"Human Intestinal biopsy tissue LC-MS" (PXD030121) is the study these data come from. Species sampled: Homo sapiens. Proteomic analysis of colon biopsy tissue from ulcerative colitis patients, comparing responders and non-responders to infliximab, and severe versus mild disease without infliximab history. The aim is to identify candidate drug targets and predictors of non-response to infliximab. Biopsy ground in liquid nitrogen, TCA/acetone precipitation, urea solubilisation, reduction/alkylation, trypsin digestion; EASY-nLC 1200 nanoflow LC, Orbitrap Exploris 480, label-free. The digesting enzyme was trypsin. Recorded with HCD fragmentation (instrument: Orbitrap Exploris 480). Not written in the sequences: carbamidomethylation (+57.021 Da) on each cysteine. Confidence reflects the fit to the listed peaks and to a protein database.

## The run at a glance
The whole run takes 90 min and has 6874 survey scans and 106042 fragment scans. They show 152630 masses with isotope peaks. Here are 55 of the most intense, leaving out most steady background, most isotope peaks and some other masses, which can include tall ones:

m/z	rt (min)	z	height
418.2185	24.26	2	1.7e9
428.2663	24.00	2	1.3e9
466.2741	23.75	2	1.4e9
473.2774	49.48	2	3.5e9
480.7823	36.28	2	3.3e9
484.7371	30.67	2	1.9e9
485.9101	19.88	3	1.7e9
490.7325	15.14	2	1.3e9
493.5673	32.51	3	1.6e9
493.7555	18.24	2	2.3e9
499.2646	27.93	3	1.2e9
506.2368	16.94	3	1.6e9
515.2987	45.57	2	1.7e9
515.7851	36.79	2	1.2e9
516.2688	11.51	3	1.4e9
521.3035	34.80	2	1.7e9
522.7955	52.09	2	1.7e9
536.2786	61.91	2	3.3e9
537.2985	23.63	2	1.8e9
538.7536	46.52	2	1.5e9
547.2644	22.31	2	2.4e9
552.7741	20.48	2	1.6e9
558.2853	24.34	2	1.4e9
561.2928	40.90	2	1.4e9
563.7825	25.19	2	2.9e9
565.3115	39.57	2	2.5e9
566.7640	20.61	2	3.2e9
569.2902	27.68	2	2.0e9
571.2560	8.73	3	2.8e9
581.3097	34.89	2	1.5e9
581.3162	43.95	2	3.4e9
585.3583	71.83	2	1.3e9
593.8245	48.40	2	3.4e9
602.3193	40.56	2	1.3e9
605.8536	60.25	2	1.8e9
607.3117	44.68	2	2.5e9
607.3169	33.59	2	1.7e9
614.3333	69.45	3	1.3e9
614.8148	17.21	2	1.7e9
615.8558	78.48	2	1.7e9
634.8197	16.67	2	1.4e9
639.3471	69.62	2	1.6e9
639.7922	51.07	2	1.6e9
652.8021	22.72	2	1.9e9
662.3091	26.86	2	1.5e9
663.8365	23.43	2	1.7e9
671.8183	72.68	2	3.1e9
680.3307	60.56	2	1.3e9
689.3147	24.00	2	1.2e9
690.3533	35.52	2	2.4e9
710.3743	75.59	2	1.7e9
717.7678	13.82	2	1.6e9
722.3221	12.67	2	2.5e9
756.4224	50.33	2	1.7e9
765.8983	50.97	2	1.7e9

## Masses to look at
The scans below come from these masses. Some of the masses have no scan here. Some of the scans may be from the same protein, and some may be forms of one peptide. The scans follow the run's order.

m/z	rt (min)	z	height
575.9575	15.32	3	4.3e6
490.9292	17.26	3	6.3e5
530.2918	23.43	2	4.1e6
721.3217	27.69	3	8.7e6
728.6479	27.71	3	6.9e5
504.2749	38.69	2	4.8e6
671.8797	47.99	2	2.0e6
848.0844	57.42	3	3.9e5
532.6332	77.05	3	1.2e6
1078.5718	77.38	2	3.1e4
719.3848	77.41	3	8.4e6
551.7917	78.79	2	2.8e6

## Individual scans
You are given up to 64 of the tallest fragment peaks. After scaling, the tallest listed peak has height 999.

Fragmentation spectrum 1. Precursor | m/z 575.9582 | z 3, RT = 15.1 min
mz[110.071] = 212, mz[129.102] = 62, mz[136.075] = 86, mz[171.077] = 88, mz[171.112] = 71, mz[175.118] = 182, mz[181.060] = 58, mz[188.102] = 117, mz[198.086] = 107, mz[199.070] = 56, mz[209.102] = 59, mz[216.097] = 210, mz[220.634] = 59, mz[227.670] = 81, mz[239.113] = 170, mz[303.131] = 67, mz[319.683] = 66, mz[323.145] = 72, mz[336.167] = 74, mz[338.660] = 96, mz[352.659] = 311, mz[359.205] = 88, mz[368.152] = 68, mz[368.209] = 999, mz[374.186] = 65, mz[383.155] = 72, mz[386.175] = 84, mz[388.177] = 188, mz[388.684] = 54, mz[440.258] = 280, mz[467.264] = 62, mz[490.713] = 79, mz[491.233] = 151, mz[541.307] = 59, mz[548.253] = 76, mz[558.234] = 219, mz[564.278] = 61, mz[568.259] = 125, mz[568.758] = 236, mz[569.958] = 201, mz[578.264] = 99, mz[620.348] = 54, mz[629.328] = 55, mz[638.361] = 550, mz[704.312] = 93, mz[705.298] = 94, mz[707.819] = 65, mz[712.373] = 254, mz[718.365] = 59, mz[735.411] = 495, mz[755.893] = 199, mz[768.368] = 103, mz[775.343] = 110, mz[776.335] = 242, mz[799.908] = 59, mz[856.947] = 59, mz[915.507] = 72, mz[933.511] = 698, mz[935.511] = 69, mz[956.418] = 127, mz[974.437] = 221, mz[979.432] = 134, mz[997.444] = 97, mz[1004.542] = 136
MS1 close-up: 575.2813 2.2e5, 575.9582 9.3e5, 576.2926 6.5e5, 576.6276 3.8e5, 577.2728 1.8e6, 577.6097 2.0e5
Match: QSSPAGGHAPTPPTPAPR [almost certain]
Peak identities:
y1: 175.12
y4: 440.26
y4²⁺: 220.63
y5: 541.31
y6: 638.36
y6²⁺: 319.68
y7: 735.41
y7²⁺: 368.21
y9: 933.51
y9²⁺: 467.26
y10: 1004.54
y15²⁺: 712.37
y16²⁺: 755.89
b2: 216.10
b3: 303.13
y6-H2O: 620.35
y7-H2O²⁺: 359.21
y9-H2O: 915.51
b2-H2O: 198.09
b2-NH3: 199.07
b4-NH3: 383.16
b8-H2O: 704.31
b8-NH3: 705.30
b8-H2O²⁺: 352.66
b9-H2O: 775.34
b9-NH3: 776.34
b9-H2O²⁺: 388.18
b11-NH3: 974.44
a2: 188.10
prec-H2O³⁺: 569.96
int(HA): 209.10
int(AGGH): 323.15
int(PAGGHA): 491.23
imm. H: 110.07

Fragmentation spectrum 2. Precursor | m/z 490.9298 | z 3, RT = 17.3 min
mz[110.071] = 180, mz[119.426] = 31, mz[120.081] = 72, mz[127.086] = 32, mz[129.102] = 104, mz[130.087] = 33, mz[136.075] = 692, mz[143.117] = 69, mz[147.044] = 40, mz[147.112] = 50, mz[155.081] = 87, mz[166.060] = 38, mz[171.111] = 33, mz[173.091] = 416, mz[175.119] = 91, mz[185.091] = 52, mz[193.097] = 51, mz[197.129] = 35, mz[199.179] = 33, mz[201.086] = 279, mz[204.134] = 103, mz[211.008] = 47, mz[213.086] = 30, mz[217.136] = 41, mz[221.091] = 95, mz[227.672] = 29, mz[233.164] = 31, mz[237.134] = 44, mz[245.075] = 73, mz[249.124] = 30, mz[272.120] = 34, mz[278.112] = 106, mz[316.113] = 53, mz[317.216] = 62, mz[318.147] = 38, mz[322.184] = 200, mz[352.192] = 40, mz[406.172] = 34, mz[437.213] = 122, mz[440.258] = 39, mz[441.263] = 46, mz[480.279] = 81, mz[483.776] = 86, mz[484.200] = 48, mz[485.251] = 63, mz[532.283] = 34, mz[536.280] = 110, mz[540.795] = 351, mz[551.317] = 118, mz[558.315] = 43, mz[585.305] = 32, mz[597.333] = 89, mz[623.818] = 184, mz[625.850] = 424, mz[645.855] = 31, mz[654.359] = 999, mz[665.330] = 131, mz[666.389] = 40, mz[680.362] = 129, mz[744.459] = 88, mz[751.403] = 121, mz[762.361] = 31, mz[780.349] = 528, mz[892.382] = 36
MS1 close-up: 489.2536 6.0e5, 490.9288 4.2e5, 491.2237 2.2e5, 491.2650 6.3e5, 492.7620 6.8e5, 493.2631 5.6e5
Match: YGGLNSGRPVTPPR [almost certain]
Peak identities:
y1: 175.12
y6: 666.39
y8²⁺: 440.26
y9²⁺: 483.78
y10²⁺: 540.80
y11²⁺: 597.33
y12²⁺: 625.85
y13²⁺: 654.36
b2: 221.09
b3: 278.11
y3-NH3: 352.19
y10-NH3²⁺: 532.28
a2: 193.10
prec-NH3³⁺: 485.25
int(GL-CO): 143.12
int(GL): 171.11
int(PV): 197.13
imm. Y: 136.08

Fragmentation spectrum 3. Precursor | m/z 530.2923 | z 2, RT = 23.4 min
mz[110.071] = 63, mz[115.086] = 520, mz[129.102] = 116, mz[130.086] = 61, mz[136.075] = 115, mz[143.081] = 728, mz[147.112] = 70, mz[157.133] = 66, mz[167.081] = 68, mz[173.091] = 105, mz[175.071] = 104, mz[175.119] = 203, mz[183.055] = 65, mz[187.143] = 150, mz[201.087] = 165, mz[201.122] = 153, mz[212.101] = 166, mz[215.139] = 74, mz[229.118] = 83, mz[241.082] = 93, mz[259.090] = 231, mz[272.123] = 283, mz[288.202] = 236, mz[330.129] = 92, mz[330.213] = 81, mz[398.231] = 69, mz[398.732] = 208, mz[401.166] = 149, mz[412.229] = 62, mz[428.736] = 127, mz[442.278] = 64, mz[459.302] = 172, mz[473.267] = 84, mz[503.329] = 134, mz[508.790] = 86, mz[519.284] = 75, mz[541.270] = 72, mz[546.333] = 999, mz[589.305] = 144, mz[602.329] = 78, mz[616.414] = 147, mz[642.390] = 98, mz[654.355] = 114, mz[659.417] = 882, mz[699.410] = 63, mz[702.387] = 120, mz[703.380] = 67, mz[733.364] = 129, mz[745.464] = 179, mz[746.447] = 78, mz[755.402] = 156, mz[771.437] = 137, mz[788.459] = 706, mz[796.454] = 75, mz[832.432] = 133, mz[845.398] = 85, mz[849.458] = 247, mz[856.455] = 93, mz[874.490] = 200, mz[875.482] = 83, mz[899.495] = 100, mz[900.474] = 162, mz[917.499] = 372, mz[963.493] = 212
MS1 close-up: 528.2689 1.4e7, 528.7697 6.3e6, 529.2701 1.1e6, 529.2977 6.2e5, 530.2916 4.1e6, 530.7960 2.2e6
Match: AAEELSK(+43.01)LR [highly likely]
Peak identities:
y1: 175.12
y2: 288.20
y3: 459.30
y4: 546.33
y5: 659.42
y5²⁺: 330.21
y6: 788.46
y7: 917.50
b2: 143.08
b3: 272.12
b4: 401.17
y3-NH3: 442.28
y5-NH3: 642.39
y6-NH3: 771.44
y7-H2O: 899.50
y7-NH3: 900.47
a2: 115.09
int(AE-CO): 173.09
int(AE): 201.09
int(LS): 201.12
int(EE-H2O): 241.08
int(EE): 259.09
int(AEE): 330.13

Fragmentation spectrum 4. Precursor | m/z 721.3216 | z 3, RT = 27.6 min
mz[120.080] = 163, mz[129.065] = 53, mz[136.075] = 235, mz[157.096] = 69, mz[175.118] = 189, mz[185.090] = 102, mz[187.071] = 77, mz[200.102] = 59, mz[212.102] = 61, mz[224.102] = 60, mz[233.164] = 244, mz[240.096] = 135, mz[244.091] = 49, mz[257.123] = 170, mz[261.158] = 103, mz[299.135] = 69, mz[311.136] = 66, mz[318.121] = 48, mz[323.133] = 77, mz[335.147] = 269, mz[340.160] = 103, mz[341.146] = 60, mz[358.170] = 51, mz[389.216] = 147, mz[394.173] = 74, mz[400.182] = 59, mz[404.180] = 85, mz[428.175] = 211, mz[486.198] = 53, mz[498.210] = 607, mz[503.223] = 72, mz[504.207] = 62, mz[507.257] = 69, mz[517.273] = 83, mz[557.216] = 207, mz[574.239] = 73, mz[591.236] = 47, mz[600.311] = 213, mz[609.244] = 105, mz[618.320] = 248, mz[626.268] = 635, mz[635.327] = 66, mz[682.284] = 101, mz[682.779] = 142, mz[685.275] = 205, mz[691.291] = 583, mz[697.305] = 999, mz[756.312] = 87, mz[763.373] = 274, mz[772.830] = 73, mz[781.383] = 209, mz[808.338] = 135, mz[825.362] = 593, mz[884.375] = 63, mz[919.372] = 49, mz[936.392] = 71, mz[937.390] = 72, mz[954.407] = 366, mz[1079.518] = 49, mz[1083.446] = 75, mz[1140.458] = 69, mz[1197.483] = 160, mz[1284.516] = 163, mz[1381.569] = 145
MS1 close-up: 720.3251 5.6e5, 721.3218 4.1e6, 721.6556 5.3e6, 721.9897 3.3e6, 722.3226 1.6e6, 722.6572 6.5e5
Match: FIQQTYPSGGEEQAQYCR [almost certain]
Peak identities:
y1: 175.12
y2: 335.15
y3: 498.21
y4: 626.27
y5: 697.31
y6: 825.36
y7: 954.41
y8: 1083.45
y9: 1140.46
y10: 1197.48
y11: 1284.52
y12: 1381.57
y12²⁺: 691.29
b2: 261.16
b3: 389.22
b4: 517.27
b5: 618.32
b6: 781.38
b10: 1079.52
y2-NH3: 318.12
y4-NH3: 609.24
y6-NH3: 808.34
y7-H2O: 936.39
y12-H2O²⁺: 682.28
y12-NH3²⁺: 682.78
b5-H2O: 600.31
b6-H2O: 763.37
a2: 233.16
int(PS-CO): 157.10
int(PS): 185.09
int(GE): 187.07
int(QA): 200.10
int(GGE): 244.09
int(QQ): 257.12
int(PSGG): 299.14
int(QQT-H2O): 340.16
int(QQT): 358.17
int(PSGGE): 428.18
int(PSGGEE): 557.22
imm. F: 120.08
imm. Y: 136.08
y7-H2O isotope: 937.39

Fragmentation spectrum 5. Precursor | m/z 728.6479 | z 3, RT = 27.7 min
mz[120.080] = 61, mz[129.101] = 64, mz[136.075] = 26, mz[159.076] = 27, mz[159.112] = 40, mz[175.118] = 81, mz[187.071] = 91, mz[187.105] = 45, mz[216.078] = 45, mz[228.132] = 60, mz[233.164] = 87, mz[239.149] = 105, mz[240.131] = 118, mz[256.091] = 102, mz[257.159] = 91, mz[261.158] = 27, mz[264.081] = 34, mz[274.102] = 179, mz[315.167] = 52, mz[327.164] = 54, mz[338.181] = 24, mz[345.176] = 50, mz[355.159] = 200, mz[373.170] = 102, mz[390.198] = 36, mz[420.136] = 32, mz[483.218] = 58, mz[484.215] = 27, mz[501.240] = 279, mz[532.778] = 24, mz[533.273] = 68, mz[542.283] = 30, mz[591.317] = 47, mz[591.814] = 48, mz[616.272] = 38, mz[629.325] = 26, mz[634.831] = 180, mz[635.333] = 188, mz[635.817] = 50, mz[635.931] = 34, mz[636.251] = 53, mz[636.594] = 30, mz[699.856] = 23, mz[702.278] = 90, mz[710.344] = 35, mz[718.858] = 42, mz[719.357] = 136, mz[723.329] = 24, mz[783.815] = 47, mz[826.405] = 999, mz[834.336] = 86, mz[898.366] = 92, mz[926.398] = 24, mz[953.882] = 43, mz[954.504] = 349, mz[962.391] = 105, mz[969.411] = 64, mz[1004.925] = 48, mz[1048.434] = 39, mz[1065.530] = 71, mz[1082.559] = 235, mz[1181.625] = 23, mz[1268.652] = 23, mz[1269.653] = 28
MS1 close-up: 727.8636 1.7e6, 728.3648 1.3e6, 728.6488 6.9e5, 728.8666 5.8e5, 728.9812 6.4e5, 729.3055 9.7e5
Match: FIQQTYPSGGEEQAQYCR + a sodium ion in place of a proton (+21.982 Da) (site open) [about even]
Peak identities:
y1: 175.12
y12²⁺: 702.28
y13²⁺: 783.82
y14²⁺: 834.34
y15²⁺: 898.37
y16²⁺: 962.39
b2: 261.16
y16-NH3²⁺: 953.88
a2: 233.16
imm. F: 120.08
imm. Y: 136.08

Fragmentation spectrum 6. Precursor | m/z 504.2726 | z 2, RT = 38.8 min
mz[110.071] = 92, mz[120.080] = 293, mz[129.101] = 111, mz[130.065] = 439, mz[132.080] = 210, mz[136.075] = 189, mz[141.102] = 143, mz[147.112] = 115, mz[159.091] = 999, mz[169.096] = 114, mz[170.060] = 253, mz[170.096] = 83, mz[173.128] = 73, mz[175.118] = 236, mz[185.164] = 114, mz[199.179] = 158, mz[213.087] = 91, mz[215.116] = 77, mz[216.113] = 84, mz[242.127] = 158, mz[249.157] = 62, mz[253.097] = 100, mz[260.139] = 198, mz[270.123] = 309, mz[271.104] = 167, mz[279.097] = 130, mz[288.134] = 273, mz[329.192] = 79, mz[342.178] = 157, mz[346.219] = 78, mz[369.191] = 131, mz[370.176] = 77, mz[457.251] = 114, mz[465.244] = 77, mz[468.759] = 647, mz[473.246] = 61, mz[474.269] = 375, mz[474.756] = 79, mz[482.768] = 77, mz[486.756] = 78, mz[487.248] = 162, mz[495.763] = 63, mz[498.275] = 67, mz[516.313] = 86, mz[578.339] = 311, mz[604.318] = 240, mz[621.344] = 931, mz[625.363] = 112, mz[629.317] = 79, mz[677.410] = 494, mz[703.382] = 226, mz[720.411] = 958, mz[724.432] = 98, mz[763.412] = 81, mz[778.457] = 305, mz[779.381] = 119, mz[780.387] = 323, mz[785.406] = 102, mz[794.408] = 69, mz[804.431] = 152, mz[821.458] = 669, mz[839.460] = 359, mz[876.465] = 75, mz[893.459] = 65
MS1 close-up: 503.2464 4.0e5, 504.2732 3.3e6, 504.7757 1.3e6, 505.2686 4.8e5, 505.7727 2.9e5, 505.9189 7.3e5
Match: WTVFQK(+43.01)R [highly likely]
Peak identities:
y1: 175.12
y2: 346.22
y3: 474.27
y4: 621.34
y5: 720.41
y6: 821.46
b2: 288.13
y2-NH3: 329.19
y3-NH3: 457.25
y4-NH3: 604.32
y5-NH3: 703.38
y6-NH3: 804.43
b2-H2O: 270.12
b3-H2O: 369.19
a2: 260.14
prec-NH3²⁺: 495.76
imm. F: 120.08
imm. W: 159.09

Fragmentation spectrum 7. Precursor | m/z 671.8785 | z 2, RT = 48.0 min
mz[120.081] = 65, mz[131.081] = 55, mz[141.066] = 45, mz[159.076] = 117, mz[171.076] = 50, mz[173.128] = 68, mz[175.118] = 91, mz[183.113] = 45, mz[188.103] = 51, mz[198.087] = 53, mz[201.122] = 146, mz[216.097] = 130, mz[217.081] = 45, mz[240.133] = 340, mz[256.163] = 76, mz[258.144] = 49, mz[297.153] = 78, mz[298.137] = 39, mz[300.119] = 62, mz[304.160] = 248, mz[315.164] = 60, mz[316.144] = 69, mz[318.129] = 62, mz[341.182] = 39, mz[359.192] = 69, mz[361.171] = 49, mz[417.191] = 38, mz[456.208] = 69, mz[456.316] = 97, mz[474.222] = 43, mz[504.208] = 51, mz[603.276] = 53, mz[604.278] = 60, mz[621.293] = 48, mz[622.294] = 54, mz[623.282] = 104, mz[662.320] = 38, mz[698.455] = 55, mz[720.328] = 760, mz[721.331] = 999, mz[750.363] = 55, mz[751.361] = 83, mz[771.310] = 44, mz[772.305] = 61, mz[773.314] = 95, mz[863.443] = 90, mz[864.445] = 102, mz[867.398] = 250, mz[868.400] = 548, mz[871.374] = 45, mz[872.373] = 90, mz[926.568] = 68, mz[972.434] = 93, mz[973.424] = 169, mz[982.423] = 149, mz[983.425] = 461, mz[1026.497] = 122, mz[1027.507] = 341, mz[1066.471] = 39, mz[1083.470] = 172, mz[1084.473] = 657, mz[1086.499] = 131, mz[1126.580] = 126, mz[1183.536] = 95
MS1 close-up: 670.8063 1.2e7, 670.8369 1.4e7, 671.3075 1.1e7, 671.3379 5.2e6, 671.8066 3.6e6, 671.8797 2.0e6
Match: no reliable match

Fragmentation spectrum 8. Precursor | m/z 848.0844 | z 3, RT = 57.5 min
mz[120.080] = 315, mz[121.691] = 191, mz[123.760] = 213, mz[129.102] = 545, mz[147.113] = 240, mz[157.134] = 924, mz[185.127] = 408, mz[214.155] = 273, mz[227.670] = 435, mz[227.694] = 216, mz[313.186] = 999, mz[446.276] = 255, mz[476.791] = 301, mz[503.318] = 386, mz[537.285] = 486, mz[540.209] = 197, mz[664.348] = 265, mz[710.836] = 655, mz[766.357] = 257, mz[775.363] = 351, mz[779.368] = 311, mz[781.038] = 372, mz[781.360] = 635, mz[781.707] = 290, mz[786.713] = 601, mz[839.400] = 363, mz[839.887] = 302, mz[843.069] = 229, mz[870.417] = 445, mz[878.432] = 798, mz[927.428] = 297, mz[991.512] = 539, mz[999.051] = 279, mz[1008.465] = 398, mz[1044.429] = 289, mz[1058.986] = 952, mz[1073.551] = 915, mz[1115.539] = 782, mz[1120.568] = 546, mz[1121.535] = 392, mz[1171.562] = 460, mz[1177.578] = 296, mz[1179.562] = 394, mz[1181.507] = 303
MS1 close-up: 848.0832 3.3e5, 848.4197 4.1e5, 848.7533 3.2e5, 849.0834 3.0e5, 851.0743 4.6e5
Match: AIQLTYNPDESSKPNMIDAATLK and a sodium ion in place of a proton (+21.982 Da), position not fixed by the fragments [about even]
Peak identities:
y1: 147.11
y5: 503.32
y10: 1073.55
y10²⁺: 537.29
y18²⁺: 1008.47
y19²⁺: 1058.99
y20²⁺: 1115.54
y21²⁺: 1179.56
y21³⁺: 786.71
b2: 185.13
b3: 313.19
y1-H2O: 129.10
b14-NH3²⁺: 775.36
a2: 157.13

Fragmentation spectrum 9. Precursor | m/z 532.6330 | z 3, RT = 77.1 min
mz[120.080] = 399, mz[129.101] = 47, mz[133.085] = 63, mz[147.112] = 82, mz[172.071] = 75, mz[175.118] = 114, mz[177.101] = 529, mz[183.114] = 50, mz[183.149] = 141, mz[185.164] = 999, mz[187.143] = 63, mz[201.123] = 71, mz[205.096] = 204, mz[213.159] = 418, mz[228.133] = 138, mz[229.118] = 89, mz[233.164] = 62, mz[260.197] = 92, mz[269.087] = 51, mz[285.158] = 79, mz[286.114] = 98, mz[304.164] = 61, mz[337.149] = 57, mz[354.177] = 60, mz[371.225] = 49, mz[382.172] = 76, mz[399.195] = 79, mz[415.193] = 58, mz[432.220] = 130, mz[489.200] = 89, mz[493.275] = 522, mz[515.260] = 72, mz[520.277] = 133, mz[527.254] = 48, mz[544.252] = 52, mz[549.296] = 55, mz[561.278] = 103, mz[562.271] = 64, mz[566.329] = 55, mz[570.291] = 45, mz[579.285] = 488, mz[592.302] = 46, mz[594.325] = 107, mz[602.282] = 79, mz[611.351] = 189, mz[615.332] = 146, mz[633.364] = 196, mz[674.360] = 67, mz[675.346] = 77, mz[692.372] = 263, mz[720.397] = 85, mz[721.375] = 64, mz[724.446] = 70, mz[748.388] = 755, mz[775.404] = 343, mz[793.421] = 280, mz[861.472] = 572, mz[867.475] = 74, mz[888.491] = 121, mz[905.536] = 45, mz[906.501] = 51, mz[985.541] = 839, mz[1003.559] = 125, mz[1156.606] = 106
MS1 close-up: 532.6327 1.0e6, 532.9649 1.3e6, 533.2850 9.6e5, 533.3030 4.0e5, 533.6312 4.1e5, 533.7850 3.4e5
Match: unknown

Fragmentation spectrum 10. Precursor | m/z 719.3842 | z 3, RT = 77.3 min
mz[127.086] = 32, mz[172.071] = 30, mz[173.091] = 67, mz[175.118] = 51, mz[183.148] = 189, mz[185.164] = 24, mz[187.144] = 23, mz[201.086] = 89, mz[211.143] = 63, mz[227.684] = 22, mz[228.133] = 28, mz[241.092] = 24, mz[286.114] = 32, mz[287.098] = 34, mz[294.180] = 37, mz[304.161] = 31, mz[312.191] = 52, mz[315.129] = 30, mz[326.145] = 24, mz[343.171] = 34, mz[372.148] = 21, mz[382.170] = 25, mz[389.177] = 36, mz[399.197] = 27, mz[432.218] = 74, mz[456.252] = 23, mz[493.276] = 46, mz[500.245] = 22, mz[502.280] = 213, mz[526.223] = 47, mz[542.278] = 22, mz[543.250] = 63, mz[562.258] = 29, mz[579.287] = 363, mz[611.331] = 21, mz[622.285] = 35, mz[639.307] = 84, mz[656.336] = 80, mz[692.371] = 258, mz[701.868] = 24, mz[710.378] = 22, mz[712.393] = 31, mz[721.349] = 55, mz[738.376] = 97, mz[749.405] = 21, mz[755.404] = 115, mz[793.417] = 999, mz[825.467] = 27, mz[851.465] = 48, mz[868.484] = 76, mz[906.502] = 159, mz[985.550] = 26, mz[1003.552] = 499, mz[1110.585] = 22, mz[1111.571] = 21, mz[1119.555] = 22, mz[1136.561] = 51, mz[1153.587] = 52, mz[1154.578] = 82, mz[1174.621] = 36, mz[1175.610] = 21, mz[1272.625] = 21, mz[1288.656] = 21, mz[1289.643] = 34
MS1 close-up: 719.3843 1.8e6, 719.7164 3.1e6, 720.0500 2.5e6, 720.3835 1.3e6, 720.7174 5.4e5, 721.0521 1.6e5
Match: AENGK(+43.01)LVINGNPITIFQER [highly likely]
Peak identities:
y1: 175.12
y2: 304.16
y3: 432.22
y4: 579.29
y5: 692.37
y6: 793.42
y7: 906.50
y8: 1003.55
y8²⁺: 502.28
y10: 1174.62
y11: 1288.66
b2: 201.09
b3: 315.13
b4: 372.15
b5: 543.25
b6: 656.34
b7: 755.40
b8: 868.48
b11: 1153.59
y4-NH3: 562.26
y8-H2O: 985.55
y8-H2O²⁺: 493.28
b5-NH3: 526.22
b6-NH3: 639.31
b7-NH3: 738.38
b8-NH3: 851.47
b11-NH3: 1136.56
a2: 173.09
int(NG): 172.07
int(PI-CO): 183.15
int(PI): 211.14
int(IN): 228.13
int(NGN): 286.11
int(PIT-H2O): 294.18
int(PIT): 312.19
int(NGK(+43.01)): 343.17
int(INGN): 399.20
int(NGK(+43.01)L): 456.25

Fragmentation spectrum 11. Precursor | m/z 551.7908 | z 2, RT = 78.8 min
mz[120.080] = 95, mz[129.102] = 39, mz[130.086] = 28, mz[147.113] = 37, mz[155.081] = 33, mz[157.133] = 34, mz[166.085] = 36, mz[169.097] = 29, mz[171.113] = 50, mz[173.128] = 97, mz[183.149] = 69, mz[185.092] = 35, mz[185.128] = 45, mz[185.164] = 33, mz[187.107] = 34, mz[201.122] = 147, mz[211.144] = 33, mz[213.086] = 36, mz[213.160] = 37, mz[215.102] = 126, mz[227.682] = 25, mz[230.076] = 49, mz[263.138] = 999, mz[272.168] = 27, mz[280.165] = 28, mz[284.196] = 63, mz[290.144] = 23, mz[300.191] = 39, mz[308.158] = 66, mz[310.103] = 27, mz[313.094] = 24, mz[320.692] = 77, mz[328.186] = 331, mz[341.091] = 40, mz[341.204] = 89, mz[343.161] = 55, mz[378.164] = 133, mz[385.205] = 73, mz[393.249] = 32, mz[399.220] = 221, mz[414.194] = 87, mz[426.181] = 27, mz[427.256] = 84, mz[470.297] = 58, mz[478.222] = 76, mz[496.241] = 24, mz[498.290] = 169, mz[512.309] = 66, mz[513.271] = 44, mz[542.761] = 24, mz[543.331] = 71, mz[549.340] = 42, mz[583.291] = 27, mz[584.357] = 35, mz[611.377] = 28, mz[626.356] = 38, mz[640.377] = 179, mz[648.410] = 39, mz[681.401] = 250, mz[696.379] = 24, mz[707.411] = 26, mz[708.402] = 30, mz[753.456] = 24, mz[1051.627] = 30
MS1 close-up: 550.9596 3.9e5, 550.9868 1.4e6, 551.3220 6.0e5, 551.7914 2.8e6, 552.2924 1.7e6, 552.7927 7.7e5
Match: VDIVAINDPF [almost certain]
Peak identities:
y1: 166.09
y2: 263.14
y3: 378.16
b2: 215.10
b3: 328.19
b4: 427.26
b5: 498.29
b6: 611.38
b7-H2O: 707.41
a2: 187.11
a3: 300.19
a5: 470.30
int(AI-CO): 157.13
int(VA): 171.11
int(DP-CO): 185.09
int(AI): 185.13
int(IV-CO): 185.16
int(DP): 213.09
int(IV): 213.16
int(ND): 230.08
int(IVA): 284.20
int(IND): 343.16
int(DIVA): 399.22
int(AIND): 414.19
imm. F: 120.08

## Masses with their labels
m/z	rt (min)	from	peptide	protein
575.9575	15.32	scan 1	QSSPAGGHAPTPPTPAPR	PDCD6IP
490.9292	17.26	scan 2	YGGLNSGRPVTPPR	PPP1CB
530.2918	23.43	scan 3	AAEELSK(+43.01)LR	PDCD6IP
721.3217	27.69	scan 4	FIQQTYPSGGEEQAQYCR	PDCD6IP
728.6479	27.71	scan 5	FIQQTYPSGGEEQAQYCR with a sodium ion in place of a proton (+21.982 Da); the site is not settled (only a guess)	PDCD6IP, if the peptide is right
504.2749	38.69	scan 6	WTVFQK(+43.01)R	FGG (or a close relative)
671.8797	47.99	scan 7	unknown	-
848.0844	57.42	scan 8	AIQLTYNPDESSKPNMIDAATLK plus a sodium ion in place of a proton (+21.982 Da), site not determined (only a guess)	FGG, if the peptide is right
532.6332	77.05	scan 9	unknown	-
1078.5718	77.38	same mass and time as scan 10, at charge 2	AENGK(+43.01)LVINGNPITIFQER	GAPDH
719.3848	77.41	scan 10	AENGK(+43.01)LVINGNPITIFQER	GAPDH
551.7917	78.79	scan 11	VDIVAINDPF	GAPDH

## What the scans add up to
- Scans 1, 3 and 4: 3 peptides of Programmed cell death 6-interacting protein (PDCD6IP, Q8WUM4). These scans cover residues 24-50 and 728-745 of its 868 residues. Scan 5 may belong here too.
- Scans 10 and 11: 2 peptides of Glyceraldehyde-3-phosphate dehydrogenase (GAPDH, P04406). These scans cover residues 28-37 and 62-80 of its 335 residues.